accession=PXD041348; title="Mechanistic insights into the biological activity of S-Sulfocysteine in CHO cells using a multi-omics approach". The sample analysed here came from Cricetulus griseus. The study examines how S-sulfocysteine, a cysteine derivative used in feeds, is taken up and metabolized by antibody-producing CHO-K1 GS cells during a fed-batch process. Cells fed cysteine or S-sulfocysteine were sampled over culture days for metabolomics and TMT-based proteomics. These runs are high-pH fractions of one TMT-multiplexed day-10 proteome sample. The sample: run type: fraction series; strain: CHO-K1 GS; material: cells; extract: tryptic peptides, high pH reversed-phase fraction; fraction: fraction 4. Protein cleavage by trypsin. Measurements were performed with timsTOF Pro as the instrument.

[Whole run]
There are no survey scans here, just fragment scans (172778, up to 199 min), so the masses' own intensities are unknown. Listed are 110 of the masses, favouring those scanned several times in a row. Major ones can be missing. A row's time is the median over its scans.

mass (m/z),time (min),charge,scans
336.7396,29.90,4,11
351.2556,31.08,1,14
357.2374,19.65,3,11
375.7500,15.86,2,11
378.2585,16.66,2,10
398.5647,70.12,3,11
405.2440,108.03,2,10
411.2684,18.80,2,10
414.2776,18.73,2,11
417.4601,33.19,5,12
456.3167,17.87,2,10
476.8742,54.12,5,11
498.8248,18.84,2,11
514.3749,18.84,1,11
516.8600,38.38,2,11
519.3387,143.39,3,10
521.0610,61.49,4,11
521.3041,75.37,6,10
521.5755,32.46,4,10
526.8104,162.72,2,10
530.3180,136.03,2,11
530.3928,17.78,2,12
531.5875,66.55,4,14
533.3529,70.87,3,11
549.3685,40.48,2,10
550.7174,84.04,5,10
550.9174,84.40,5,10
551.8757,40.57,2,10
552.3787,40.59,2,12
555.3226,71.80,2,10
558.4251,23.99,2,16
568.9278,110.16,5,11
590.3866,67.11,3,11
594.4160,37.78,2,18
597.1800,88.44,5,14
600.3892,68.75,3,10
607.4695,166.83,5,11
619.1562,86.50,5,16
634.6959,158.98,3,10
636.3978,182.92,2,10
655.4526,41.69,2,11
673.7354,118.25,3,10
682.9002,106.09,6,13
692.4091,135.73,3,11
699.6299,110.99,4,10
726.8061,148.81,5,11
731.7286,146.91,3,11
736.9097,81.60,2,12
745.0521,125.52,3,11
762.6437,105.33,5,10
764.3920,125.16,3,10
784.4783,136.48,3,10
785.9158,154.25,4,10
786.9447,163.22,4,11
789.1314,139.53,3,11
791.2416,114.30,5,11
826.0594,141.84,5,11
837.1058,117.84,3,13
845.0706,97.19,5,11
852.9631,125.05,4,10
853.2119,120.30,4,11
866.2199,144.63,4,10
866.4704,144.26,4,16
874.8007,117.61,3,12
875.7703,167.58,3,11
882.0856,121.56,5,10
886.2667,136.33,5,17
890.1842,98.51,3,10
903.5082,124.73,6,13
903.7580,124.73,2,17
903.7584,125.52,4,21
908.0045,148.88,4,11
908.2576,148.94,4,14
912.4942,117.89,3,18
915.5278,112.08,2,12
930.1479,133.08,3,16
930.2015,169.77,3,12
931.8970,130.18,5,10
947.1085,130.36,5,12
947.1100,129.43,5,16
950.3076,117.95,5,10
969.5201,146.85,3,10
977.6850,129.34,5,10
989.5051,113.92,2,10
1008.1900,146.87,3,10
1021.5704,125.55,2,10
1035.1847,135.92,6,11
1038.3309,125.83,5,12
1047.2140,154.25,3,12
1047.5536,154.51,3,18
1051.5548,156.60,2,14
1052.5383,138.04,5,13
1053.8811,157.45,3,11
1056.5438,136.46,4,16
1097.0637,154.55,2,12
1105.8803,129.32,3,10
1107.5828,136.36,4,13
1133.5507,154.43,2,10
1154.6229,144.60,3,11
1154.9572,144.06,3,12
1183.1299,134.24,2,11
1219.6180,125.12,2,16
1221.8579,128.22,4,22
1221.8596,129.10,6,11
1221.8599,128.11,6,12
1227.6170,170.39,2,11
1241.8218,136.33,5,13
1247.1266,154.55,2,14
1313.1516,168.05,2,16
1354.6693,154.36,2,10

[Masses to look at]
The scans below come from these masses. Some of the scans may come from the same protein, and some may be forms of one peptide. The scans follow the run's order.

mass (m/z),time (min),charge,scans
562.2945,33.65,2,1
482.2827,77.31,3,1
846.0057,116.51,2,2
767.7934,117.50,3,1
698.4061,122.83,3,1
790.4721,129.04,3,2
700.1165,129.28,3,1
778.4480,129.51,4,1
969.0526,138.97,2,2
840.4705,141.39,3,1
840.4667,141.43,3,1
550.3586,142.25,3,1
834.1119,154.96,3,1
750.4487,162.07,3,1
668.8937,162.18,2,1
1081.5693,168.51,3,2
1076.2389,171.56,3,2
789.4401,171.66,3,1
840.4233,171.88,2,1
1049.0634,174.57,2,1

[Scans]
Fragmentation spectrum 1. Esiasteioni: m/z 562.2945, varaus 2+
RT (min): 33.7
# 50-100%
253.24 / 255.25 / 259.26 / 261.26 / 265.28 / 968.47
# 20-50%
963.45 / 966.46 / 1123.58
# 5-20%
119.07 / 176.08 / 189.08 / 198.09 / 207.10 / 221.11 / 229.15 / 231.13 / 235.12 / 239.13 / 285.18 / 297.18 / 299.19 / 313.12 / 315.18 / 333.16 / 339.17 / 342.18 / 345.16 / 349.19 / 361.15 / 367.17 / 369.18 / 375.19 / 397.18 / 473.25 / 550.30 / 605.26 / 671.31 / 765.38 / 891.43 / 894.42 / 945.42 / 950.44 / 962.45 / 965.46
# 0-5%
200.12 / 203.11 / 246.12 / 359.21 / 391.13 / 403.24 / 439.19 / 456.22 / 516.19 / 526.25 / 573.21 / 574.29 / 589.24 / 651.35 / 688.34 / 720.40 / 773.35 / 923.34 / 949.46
Candidates, best first: {"(tmtpro)-MNTNPSR": 0.90}
Source protein: Large ribosomal subunit protein uL13 (Rpl13a, A0A8C2MHF1)
Ion assignments: 359.21 [y3], 473.25 [y4], 574.29 [y5], 688.34 [y6], 550.30 [b2], 651.35 [b3], 765.38 [b4], 949.46 [b6], 342.18 [y3-17], 456.22 [y4-17], 671.31 [y6-17], 1123.58 [precursor]

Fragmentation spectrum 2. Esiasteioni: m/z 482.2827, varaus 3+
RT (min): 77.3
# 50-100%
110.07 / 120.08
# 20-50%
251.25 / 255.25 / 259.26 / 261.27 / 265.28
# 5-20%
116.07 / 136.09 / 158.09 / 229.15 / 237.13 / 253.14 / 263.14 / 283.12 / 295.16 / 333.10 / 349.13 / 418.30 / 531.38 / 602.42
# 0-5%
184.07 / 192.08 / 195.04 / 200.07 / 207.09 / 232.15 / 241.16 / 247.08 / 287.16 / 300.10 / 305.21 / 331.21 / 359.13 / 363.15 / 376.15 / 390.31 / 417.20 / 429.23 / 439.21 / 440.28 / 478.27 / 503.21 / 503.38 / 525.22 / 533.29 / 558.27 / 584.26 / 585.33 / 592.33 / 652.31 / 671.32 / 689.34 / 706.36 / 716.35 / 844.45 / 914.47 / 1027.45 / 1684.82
Candidates, best first: {"(tmtpro)-ILAHNNFVGR": 0.99}
Source protein: Insulin-like growth factor 2 mRNA binding protein 3 (Igf2bp3, A0A8C2M2G3)
Ion assignments: 331.21 [y3], 478.27 [y4], 592.33 [y5], 706.36 [y6], 914.47 [y8], 418.30 [b1], 531.38 [b2], 602.42 [b3], 158.09 [y1-17], 689.34 [y6-17], 390.31 [a1], 503.38 [a2], 110.07 [imm H], 120.08 [imm F], 305.21 [tag ion]

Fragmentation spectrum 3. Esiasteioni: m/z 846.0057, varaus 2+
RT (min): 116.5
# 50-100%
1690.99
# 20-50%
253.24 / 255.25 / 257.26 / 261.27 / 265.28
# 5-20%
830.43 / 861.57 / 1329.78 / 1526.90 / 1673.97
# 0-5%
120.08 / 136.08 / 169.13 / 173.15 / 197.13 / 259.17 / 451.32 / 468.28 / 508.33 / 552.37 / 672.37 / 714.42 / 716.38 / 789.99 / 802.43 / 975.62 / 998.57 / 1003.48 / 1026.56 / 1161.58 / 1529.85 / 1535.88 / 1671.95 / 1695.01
Candidates, best first: {"(tmtpro)-YFTNPVLTK(tmtpro)": 0.85}
Source protein: Nucleosome assembly protein 1-like 4 (Nap1l4, A0A8C2MEZ2)
Ion assignments: 451.32 [y1], 552.37 [y2], 861.57 [y5], 975.62 [y6], 468.28 [b1], 716.38 [b3], 830.43 [b4], 1026.56 [b6], 802.43 [a4], 998.57 [a6], 1690.99 [precursor], 120.08 [imm F], 136.08 [imm Y]

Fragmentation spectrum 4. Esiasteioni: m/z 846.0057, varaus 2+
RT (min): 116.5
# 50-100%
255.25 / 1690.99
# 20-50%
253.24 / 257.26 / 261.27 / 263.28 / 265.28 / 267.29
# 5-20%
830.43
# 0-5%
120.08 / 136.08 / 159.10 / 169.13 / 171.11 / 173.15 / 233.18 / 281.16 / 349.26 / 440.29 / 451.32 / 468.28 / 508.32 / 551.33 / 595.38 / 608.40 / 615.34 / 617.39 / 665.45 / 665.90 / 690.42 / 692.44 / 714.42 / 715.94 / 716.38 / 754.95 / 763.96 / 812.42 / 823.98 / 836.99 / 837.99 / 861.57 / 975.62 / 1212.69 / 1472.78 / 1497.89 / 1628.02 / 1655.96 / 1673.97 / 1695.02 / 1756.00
Same precursor as scan 3 and at about the same time. Recurring here: scan 3's b1, b4, y1, y5 and y6.
Candidates, best first: {"(tmtpro)-YFTNPVLTK(tmtpro)": 0.80}
Source protein: Nucleosome assembly protein 1-like 4 (Nap1l4, A0A8C2MEZ2), if the peptide is right
Ion assignments: 451.32 [y1], 665.45 [y3], 861.57 [y5], 975.62 [y6], 468.28 [b1], 615.34 [b2], 830.43 [b4], 812.42 [b4-18], 440.29 [a1], 836.99 [precursor-18(2+)], 1690.99 [precursor], 120.08 [imm F], 136.08 [imm Y]

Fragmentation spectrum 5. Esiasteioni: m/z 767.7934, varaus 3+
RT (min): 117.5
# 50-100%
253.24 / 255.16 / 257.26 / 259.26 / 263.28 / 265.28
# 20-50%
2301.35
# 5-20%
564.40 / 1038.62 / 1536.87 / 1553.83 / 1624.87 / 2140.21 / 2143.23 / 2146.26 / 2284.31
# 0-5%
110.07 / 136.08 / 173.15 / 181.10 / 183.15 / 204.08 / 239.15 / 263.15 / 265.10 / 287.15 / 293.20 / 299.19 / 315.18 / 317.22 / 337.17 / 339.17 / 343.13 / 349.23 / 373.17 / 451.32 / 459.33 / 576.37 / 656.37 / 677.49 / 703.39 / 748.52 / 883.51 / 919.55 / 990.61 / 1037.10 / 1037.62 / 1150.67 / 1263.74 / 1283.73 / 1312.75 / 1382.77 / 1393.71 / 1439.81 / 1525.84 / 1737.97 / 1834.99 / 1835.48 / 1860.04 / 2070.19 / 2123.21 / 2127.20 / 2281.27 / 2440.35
Candidates, best first: {"(tmtpro)-K(tmtpro)WDIC(cam)AGNAILK(tmtpro)": 0.90}
Source protein: Golgi-resident adenosine 3',5'-bisphosphate 3'-phosphatase (Bpnt2, A0A9J7FEK6)
Ion assignments: 451.32 [y1], 564.40 [y2], 677.49 [y3], 748.52 [y4], 990.61 [y7], 1150.67 [y8], 1263.74 [y9], 1038.62 [b3], 656.37 [b5(2+)], 1382.77 [b6], 1439.81 [b7], 1553.83 [b8], 1624.87 [b9], 1737.97 [b10], 1525.84 [a8], 2301.35 [precursor]

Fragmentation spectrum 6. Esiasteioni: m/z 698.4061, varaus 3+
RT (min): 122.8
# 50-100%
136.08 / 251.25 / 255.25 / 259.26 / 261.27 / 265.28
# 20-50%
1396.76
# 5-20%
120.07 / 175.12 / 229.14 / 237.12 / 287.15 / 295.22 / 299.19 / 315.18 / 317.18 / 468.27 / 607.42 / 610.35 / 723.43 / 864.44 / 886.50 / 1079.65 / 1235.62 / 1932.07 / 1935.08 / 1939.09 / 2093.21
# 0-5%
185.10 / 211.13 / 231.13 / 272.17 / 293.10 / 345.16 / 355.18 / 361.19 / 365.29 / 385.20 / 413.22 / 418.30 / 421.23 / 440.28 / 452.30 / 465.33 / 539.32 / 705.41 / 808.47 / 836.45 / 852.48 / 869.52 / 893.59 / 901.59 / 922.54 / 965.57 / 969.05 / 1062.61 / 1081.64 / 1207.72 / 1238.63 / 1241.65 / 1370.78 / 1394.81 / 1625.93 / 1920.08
Candidates, best first: {"(tmtpro)-YAALYQPLFDK(tmtpro)R": 0.99}
Source protein: Nucleosome assembly protein 1-like 4 (Nap1l4, A0A8C2MEZ2)
Ion assignments: 175.12 [y1], 607.42 [y2], 869.52 [y4], 1079.65 [y6], 1207.72 [y7], 1370.78 [y8], 1625.93 [y11], 468.27 [b1], 539.32 [b2], 610.35 [b3], 723.43 [b4], 886.50 [b5], 852.48 [y4-17], 965.57 [y5-17], 1062.61 [y6-17], 440.28 [a1], 136.08 [imm Y]

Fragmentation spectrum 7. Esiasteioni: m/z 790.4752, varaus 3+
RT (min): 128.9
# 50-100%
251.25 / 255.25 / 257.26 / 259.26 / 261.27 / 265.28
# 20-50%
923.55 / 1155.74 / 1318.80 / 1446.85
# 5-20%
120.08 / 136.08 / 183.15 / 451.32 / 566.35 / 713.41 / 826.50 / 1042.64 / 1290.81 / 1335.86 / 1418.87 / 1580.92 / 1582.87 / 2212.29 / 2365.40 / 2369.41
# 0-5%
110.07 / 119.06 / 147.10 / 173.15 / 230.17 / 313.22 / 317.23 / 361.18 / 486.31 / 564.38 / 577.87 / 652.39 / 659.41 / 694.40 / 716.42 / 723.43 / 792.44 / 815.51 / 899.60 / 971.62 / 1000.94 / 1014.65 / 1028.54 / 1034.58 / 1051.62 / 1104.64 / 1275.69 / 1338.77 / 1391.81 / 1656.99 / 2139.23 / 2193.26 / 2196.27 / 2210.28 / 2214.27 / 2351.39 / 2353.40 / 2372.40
Candidates, best first: {"(tmtpro)-K(tmtpro)YAALYQPLFDK(tmtpro)": 0.99}
Source protein: Nucleosome assembly protein 1-like 4 (Nap1l4, A0A8C2MEZ2)
Ion assignments: 451.32 [y1], 566.35 [y2], 713.41 [y3], 826.50 [y4], 923.55 [y5], 1051.62 [y6], 971.62 [b3], 486.31 [b3(2+)], 1042.64 [b4], 1155.74 [b5], 1318.80 [b6], 1446.85 [b7], 1656.99 [b9], 1034.58 [y6-17], 1014.65 [a4], 1290.81 [a6], 1418.87 [a7], 2369.41 [precursor], 120.08 [imm F], 136.08 [imm Y]

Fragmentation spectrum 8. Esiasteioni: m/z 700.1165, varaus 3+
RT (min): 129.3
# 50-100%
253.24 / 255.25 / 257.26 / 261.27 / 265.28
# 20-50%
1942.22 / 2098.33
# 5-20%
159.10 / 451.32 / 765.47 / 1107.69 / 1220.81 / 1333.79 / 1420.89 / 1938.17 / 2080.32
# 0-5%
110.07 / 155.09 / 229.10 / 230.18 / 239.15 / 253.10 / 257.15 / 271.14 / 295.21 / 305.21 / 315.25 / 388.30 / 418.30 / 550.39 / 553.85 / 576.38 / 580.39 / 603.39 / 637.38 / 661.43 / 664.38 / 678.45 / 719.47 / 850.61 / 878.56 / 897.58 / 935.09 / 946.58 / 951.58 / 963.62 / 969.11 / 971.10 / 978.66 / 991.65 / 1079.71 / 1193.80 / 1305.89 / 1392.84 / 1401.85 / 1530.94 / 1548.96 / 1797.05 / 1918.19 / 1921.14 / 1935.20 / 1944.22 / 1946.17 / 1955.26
Candidates, best first: {"(tmtpro)-K(tmtpro)IQEILSQVK(tmtpro)": 0.90}
Source protein: Insulin-like growth factor 2 mRNA binding protein 3 (Igf2bp3, A0A8C2M2G3)
Ion assignments: 451.32 [y1], 550.39 [y2], 678.45 [y3], 765.47 [y4], 878.56 [y5], 991.65 [y6], 850.61 [b2], 978.66 [b3], 1107.69 [b4], 1220.81 [b5], 1420.89 [b7], 1548.96 [b8], 661.43 [y3-17], 1530.94 [b8-18], 1079.71 [a4], 2098.33 [precursor], 305.21 [tag ion]

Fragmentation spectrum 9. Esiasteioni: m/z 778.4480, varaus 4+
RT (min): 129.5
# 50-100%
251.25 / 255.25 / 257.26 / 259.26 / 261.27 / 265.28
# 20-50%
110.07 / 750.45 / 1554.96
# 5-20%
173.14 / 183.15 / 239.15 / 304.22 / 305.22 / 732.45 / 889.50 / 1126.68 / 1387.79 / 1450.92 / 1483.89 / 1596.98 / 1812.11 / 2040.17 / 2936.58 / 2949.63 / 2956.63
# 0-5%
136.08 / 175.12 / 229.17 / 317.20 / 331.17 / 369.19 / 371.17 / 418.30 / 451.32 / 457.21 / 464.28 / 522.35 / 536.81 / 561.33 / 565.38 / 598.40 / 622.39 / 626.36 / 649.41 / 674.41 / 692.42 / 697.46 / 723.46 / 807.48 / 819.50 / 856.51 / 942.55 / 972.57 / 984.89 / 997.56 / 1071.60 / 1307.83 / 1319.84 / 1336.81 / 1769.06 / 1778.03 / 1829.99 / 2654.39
Candidates, best first: unidentified

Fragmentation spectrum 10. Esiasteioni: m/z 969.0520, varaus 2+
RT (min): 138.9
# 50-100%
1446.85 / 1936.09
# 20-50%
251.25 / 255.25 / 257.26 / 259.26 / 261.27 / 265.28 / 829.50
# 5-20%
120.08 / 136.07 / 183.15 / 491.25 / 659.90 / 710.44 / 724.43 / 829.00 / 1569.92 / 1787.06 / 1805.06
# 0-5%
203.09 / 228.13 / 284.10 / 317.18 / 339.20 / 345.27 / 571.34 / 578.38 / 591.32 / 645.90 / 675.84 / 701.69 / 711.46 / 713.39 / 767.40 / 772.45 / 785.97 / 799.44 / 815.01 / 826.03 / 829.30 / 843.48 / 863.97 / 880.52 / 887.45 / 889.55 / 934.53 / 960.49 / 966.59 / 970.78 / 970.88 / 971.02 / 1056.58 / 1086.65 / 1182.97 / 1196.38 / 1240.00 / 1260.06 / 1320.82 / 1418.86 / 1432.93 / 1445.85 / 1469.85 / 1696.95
Candidates, best first: {"(tmtpro)-K(tmtpro)YAALYQPLFD": 0.90}
Source protein: Nucleosome assembly protein 1-like 4 (Nap1l4, A0A8C2MEZ2)
Ion assignments: 491.25 [y4], 578.38 [b5(2+)], 659.90 [b6(2+)], 1446.85 [b7], 772.45 [b8(2+)], 829.00 [b9(2+)], 1787.06 [b10-17], 1418.86 [a7], 120.08 [imm F], 136.07 [imm Y], 829.50 [b9(2+)+i]

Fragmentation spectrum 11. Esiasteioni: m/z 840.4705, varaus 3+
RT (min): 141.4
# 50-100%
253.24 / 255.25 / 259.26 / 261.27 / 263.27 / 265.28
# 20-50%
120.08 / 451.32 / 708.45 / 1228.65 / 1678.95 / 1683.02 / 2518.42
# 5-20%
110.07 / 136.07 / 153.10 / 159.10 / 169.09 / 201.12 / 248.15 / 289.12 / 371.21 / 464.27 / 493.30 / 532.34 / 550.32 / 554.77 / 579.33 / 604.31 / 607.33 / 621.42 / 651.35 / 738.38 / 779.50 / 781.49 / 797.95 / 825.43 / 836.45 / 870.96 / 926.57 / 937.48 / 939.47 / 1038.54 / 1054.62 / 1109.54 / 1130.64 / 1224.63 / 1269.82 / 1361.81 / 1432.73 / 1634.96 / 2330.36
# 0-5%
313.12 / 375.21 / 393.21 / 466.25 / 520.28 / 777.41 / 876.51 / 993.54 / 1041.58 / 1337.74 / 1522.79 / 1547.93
Candidates, best first: {"(tmtpro)-SSATSSNVSVLQQFASGLK(tmtpro)": 0.99}
Source protein: Serine/threonine-protein kinase mTOR (Mtor, A0A9J7F8T9)
Ion assignments: 451.32 [y1], 621.42 [y3], 708.45 [y4], 779.50 [y5], 926.57 [y6], 1054.62 [y7], 550.32 [b3], 651.35 [b4], 738.38 [b5], 825.43 [b6], 939.47 [b7], 1038.54 [b8], 1224.63 [b10], 1337.74 [b11], 120.08 [imm F]

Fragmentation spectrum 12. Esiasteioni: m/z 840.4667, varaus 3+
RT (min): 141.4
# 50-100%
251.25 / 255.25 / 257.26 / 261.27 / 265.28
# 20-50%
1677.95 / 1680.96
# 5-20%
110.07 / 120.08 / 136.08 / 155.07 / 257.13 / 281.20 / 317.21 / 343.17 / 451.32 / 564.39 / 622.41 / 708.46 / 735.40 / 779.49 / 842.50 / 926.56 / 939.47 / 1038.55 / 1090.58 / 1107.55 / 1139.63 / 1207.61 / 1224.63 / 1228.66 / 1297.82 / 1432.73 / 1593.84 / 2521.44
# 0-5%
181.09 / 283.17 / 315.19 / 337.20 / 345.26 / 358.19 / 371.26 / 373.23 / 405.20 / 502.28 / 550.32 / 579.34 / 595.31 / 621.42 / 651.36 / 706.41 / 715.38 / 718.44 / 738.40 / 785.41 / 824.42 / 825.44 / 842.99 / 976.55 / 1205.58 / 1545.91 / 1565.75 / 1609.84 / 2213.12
The same precursor as scan 11 and at about the same time. Shared peaks include scan 11's b7, b8, b10, y1, y3, y4, y5 and y6.
Candidates, best first: {"(tmtpro)-SSATSSNVSVLQQFASGLK(tmtpro)": 0.99}
Source protein: Serine/threonine-protein kinase mTOR (Mtor, A0A9J7F8T9)
Ion assignments: 451.32 [y1], 564.39 [y2], 621.42 [y3], 708.46 [y4], 779.49 [y5], 926.56 [y6], 550.32 [b3], 651.36 [b4], 738.40 [b5], 825.44 [b6], 939.47 [b7], 1038.55 [b8], 1224.63 [b10], 1593.84 [b13], 1677.95 [y13-17], 976.55 [y16-18(2+)], 1107.55 [b9-18], 1207.61 [b10-17], 120.08 [imm F]

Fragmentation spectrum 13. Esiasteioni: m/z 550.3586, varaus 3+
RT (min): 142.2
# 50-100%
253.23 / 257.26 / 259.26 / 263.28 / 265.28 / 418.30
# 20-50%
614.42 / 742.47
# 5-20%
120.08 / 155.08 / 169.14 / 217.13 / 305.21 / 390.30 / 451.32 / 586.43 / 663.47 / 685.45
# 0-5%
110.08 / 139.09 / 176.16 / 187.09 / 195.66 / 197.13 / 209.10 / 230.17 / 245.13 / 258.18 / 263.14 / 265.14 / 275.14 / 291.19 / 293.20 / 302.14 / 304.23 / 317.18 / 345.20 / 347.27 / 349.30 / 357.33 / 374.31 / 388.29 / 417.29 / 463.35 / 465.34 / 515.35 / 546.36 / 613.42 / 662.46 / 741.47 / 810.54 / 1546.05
Candidates, best first: {"(tmtpro)-IPVAGPFLVK(tmtpro)": 0.99}
Source protein: Insulin-like growth factor 2 mRNA binding protein 3 (Igf2bp3, A0A8C2M2G3)
Ion assignments: 451.32 [y1], 663.47 [y3], 810.54 [y4], 418.30 [b1], 515.35 [b2], 614.42 [b3], 685.45 [b4], 742.47 [b5], 390.30 [a1], 586.43 [a3], 120.08 [imm F], 305.21 [tag ion]

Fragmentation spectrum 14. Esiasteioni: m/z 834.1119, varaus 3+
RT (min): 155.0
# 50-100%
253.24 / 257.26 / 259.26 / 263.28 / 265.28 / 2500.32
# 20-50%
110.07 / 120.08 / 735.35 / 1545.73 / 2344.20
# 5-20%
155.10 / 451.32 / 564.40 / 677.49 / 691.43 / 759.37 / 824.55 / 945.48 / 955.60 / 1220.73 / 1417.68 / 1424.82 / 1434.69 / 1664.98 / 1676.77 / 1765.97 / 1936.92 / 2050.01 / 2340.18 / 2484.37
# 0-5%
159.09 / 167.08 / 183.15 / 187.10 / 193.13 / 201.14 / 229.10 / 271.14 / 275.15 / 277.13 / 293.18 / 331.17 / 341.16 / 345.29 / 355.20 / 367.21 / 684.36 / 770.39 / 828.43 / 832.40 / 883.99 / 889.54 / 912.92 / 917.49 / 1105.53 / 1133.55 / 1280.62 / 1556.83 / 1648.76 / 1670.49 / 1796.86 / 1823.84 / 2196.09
Candidates, best first: {"(tmtpro)-ADEDPIMGFHQMFLLK(tmtpro)": 0.99}
Source protein: Nuclear transport factor 2 (Nutf2, G3HKX2)
Ion assignments: 451.32 [y1], 564.40 [y2], 677.49 [y3], 824.55 [y4], 955.60 [y5], 1220.73 [y7], 1424.82 [y9], 1765.97 [y12], 735.35 [b4], 832.40 [b5], 945.48 [b6], 1133.55 [b8], 1280.62 [b9], 1417.68 [b10], 1545.73 [b11], 1676.77 [b12], 1823.84 [b13], 1936.92 [b14], 2050.01 [b15], 917.49 [a6], 828.43 [precursor-17(3+)], 2500.32 [precursor], 110.07 [imm H], 120.08 [imm F]

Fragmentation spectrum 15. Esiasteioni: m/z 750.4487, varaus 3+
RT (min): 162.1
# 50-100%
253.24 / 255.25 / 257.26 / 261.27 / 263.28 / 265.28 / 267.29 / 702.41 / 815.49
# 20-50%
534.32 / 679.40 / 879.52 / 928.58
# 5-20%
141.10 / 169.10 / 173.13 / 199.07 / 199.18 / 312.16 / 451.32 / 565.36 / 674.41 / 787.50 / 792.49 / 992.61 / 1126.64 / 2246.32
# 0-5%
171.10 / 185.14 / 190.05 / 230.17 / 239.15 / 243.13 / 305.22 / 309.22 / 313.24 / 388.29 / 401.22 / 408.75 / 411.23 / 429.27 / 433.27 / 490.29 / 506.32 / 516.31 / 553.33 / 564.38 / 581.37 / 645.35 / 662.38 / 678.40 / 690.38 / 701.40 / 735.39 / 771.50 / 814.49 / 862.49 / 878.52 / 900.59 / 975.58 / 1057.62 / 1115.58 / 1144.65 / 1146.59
Candidates, best first: {"(tmtpro)-GATPAILESLISINNK(tmtpro)": 0.99}
Source protein: Serine/threonine-protein kinase mTOR (Mtor, A0A9J7F8T9)
Ion assignments: 451.32 [y1], 565.36 [y2], 679.40 [y3], 792.49 [y4], 879.52 [y5], 992.61 [y6], 433.27 [b2], 534.32 [b3], 702.41 [b5], 815.49 [b6], 928.58 [b7], 1057.62 [b8], 1144.65 [b9], 662.38 [y3-17], 862.49 [y5-17], 975.58 [y6-17], 516.31 [b3-18], 1126.64 [b9-18], 506.32 [a3], 787.50 [a6], 900.59 [a7]

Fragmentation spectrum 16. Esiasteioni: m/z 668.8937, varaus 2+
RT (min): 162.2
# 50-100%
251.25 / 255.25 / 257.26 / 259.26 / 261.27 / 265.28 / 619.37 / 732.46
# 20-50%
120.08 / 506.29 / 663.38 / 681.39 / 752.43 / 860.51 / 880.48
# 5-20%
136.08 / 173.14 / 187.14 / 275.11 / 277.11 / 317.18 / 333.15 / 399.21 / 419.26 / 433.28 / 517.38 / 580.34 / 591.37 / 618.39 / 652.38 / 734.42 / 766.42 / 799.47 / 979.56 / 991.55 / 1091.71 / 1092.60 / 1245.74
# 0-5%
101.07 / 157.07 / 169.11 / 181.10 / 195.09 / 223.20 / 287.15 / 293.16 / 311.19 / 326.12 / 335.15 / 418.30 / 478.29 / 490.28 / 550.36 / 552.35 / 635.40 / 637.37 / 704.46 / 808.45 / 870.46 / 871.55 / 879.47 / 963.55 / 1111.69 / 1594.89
Candidates, best first: {"(tmtpro)-NSLIQMTIL": 0.98}
Source protein: Serine/threonine-protein kinase mTOR (Mtor, A0A9J7F8T9)
Ion assignments: 419.26 [b1], 506.29 [b2], 619.37 [b3], 732.46 [b4], 860.51 [b5], 991.55 [b6], 1092.60 [b7], 478.29 [a2], 591.37 [a3], 704.46 [a4], 101.07 [imm Q]

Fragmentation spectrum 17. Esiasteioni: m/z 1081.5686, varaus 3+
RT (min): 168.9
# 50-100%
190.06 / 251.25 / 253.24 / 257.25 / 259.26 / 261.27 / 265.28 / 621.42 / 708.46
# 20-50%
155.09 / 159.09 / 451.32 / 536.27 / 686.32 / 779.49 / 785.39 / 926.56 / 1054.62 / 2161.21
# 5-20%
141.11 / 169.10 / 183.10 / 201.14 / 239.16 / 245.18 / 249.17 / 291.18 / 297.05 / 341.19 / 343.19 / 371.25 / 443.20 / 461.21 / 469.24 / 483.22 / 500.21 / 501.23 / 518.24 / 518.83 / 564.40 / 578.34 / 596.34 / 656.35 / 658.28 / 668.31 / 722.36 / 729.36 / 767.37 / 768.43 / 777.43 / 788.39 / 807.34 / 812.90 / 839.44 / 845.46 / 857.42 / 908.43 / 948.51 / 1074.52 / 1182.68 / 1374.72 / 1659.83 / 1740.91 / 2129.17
Compared with scan 11, this peptide measures about 723.29 Da heavier. Recurring here: scan 11's y1, y3, y4, y5, y6 and y7.
Candidates, best first: {"(ac)-M(ox)LGTGPAVATASSATSSNVSVLQQFASGLK(tmtpro)": 0.90}
Source protein: Serine/threonine-protein kinase mTOR (Mtor, A0A9J7F8T9)
Ion assignments: 451.32 [y1], 564.40 [y2], 621.42 [y3], 708.46 [y4], 779.49 [y5], 926.56 [y6], 1054.62 [y7], 1182.68 [y8], 190.06 [b1], 461.21 [b4], 686.32 [b7], 785.39 [b8], 443.20 [b4-18], 500.21 [b5-18], 668.31 [b7-18], 767.37 [b8-18]

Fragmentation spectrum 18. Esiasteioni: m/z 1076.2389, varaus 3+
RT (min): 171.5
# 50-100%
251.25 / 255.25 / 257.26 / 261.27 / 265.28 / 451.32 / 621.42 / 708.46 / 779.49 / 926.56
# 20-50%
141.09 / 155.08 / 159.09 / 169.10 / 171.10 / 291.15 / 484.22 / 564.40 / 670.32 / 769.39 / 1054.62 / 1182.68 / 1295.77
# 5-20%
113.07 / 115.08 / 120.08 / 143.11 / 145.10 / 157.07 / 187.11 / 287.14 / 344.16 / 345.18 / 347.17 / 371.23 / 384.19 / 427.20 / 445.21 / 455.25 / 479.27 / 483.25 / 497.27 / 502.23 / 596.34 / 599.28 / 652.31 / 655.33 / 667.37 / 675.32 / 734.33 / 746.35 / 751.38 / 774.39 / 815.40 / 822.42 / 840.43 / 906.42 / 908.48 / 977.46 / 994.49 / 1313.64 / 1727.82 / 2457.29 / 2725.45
Against scan 17, this peptide measures about 15.99 Da lighter. Recurring here: scan 17's y1, y2, y3, y4, y5, y6, y7 and y8. Moved by the same mass: that scan's b4 to 445.21, b7 to 670.32, b8 to 769.39.
Candidates, best first: {"(ac)-MLGTGPAVATASSATSSNVSVLQQFASGLK(tmtpro)": 0.99}
Source protein: Serine/threonine-protein kinase mTOR (Mtor, A0A9J7F8T9)
Ion assignments: 451.32 [y1], 564.40 [y2], 621.42 [y3], 708.46 [y4], 779.49 [y5], 926.56 [y6], 1054.62 [y7], 1182.68 [y8], 1295.77 [y9], 2725.45 [y25], 287.14 [b2], 344.16 [b3], 445.21 [b4], 502.23 [b5], 599.28 [b6], 670.32 [b7], 769.39 [b8], 840.43 [b9], 427.20 [b4-18], 484.22 [b5-18], 652.31 [b7-18], 751.38 [b8-18], 822.42 [b9-18], 994.49 [b11-18], 1727.82 [b19-18], 155.08 [int GP], 169.10 [int PA], 120.08 [imm F]

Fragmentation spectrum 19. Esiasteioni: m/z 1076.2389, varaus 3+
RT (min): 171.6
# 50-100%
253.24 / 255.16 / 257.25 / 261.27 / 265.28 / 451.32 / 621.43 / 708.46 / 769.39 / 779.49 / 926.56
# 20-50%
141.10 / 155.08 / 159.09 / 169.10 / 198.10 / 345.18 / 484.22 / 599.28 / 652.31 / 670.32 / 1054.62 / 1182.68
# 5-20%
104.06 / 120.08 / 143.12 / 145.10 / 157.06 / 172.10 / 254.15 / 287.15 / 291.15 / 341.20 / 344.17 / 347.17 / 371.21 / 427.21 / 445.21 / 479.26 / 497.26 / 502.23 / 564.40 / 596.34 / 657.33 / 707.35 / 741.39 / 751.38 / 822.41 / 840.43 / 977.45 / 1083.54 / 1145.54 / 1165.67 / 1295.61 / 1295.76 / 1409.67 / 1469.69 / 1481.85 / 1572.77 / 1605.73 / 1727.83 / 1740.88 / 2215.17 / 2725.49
The same precursor as scan 18 and at about the same time. Recurring here: scan 18's y3, y4, y5, y6, y7, y8, y9 and y25.
Candidates, best first: {"(ac)-MLGTGPAVATASSATSSNVSVLQQFASGLK(tmtpro)": 0.99}
Source protein: Serine/threonine-protein kinase mTOR (Mtor, A0A9J7F8T9)
Ion assignments: 451.32 [y1], 564.40 [y2], 621.43 [y3], 708.46 [y4], 779.49 [y5], 926.56 [y6], 1054.62 [y7], 1182.68 [y8], 1295.76 [y9], 1481.85 [y11], 2215.17 [y19], 2725.49 [y25], 344.17 [b3], 445.21 [b4], 502.23 [b5], 599.28 [b6], 670.32 [b7], 769.39 [b8], 840.43 [b9], 1165.67 [y8-17], 427.21 [b4-18], 484.22 [b5-18], 652.31 [b7-18], 751.38 [b8-18], 822.41 [b9-18], 1727.83 [b19-18], 155.08 [int GP], 347.17 [int QFA], 104.06 [imm M], 120.08 [imm F]

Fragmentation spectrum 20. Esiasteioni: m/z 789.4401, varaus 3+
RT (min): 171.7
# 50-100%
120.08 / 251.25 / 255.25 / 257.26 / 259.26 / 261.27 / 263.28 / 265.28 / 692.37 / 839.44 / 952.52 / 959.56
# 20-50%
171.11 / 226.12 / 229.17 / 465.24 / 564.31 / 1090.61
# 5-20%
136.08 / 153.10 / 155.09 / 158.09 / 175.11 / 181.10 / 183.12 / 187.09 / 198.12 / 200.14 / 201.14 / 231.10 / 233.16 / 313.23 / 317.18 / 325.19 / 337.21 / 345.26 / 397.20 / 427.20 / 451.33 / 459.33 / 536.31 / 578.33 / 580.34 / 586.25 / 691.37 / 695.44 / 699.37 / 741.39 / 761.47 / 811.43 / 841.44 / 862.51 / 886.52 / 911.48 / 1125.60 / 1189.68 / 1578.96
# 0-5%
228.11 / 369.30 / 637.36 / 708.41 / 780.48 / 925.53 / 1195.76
Candidates, best first: {"(tmtpro)-C(cam)VQFLPQVMPTFLNVIR": 0.99}
Source protein: Serine/threonine-protein kinase mTOR (Mtor, A0A9J7F8T9)
Ion assignments: 761.47 [y6], 862.51 [y7], 959.56 [y8], 1090.61 [y9], 1189.68 [y10], 465.24 [b1], 564.31 [b2], 692.37 [b3], 839.44 [b4], 952.52 [b5], 158.09 [y1-17], 325.19 [int PQV], 120.08 [imm F]

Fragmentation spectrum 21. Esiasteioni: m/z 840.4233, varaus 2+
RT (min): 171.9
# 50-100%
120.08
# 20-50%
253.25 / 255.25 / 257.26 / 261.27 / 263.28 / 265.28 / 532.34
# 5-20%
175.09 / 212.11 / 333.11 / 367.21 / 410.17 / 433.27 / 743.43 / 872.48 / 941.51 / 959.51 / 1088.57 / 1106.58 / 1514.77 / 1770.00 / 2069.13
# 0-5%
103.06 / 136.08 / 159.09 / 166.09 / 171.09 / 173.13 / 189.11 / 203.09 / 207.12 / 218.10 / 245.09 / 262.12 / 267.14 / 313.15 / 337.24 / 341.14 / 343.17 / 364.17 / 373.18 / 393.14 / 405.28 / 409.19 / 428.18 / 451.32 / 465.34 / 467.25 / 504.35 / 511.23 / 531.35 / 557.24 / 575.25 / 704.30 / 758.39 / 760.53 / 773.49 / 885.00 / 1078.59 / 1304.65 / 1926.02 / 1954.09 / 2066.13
Candidates, best first: {"(tmtpro)-QVPNESFFNFF": 0.99}
Source protein: Nucleosome assembly protein 1-like 4 (Nap1l4, A0A8C2MEZ2)
Ion assignments: 166.09 [y1], 313.15 [y2], 433.27 [b1], 532.34 [b2], 743.43 [b4], 872.48 [b5], 959.51 [b6], 1106.58 [b7], 1514.77 [b10], 409.19 [y3-18], 410.17 [y3-17], 557.24 [y4-17], 704.30 [y5-17], 941.51 [b6-18], 1088.57 [b7-18], 405.28 [a1], 504.35 [a2], 1078.59 [a7], 262.12 [int FN], 341.14 [int PNE], 428.18 [int PNES], 120.08 [imm F]

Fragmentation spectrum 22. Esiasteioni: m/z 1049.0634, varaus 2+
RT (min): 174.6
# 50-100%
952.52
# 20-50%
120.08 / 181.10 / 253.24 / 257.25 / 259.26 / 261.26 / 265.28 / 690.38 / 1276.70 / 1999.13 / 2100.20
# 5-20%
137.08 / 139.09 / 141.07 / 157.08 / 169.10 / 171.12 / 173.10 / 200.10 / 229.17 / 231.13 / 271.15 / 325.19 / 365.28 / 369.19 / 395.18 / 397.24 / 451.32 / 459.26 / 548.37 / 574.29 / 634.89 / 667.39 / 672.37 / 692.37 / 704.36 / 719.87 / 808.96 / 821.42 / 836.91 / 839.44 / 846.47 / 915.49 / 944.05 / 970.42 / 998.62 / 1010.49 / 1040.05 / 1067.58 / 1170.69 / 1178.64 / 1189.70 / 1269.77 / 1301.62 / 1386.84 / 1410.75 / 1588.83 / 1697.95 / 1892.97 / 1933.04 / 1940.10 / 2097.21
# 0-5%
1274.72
Compared with scan 20, the neutral mass is about 269.19 Da lighter. The peaks in common include that scan's b3, b4 and b5. Moved by the same mass: that scan's y8 to 690.38 (y6 here), y9 to 821.42 (y7 here).
Candidates, best first: {"(tmtpro)-C(cam)VQFLPQVMPTFLNV": 0.70}
Source protein: Serine/threonine-protein kinase mTOR (Mtor, A0A9J7F8T9), if the peptide is right
Ion assignments: 690.38 [y6], 821.42 [y7], 692.37 [b3], 839.44 [b4], 952.52 [b5], 1276.70 [b8], 672.37 [y6-18], 1588.83 [b11-17], 1040.05 [precursor-18(2+)], 325.19 [int PQV], 459.26 [int PTFL], 120.08 [imm F]

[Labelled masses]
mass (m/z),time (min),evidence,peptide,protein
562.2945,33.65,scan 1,(tmtpro)-MNTNPSR,Rpl13a
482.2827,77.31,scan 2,(tmtpro)-ILAHNNFVGR,Igf2bp3
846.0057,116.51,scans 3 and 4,(tmtpro)-YFTNPVLTK(tmtpro),Nap1l4
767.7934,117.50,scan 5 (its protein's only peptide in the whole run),(tmtpro)-K(tmtpro)WDIC(cam)AGNAILK(tmtpro),Bpnt2 (rests on one peptide)
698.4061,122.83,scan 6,(tmtpro)-YAALYQPLFDK(tmtpro)R,Nap1l4
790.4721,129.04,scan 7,(tmtpro)-K(tmtpro)YAALYQPLFDK(tmtpro),Nap1l4
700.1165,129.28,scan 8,(tmtpro)-K(tmtpro)IQEILSQVK(tmtpro),Igf2bp3
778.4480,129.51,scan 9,not assigned,-
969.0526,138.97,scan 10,(tmtpro)-K(tmtpro)YAALYQPLFD,Nap1l4
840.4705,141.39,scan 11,(tmtpro)-SSATSSNVSVLQQFASGLK(tmtpro),Mtor
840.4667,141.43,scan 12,(tmtpro)-SSATSSNVSVLQQFASGLK(tmtpro),Mtor
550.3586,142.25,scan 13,(tmtpro)-IPVAGPFLVK(tmtpro),Igf2bp3
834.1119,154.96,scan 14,(tmtpro)-ADEDPIMGFHQMFLLK(tmtpro),Nutf2
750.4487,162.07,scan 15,(tmtpro)-GATPAILESLISINNK(tmtpro),Mtor
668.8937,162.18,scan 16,(tmtpro)-NSLIQMTIL,Mtor
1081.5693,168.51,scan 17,(ac)-M(ox)LGTGPAVATASSATSSNVSVLQQFASGLK(tmtpro),Mtor
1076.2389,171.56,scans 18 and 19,(ac)-MLGTGPAVATASSATSSNVSVLQQFASGLK(tmtpro),Mtor
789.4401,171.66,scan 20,(tmtpro)-C(cam)VQFLPQVMPTFLNVIR,Mtor
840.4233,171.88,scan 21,(tmtpro)-QVPNESFFNFF,Nap1l4
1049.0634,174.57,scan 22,(tmtpro)-C(cam)VQFLPQVMPTFLNV (uncertain),"Mtor, if the peptide is right"

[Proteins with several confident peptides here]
- Scans 2, 8 and 13: 3 peptides of Insulin-like growth factor 2 mRNA binding protein 3 (Igf2bp3, A0A8C2M2G3). These scans cover residues 27-36, 281-290 and 552-561 of its 579 residues.
- Scans 3, 6, 7, 10 and 21: 5 peptides of Nucleosome assembly protein 1-like 4 (Nap1l4, A0A8C2MEZ2). These scans cover residues 94-106, 215-223 and 283-293 of its 386 residues. Scan 4 may belong here too.
- Scans 11, 12, 15, 16, 17, 18, 19 and 20: 5 peptides of Serine/threonine-protein kinase mTOR (Mtor, A0A9J7F8T9). These scans cover residues 1-30, 385-393, 986-1002 and 1407-1422 of its 2549 residues. Scan 22 may belong here too.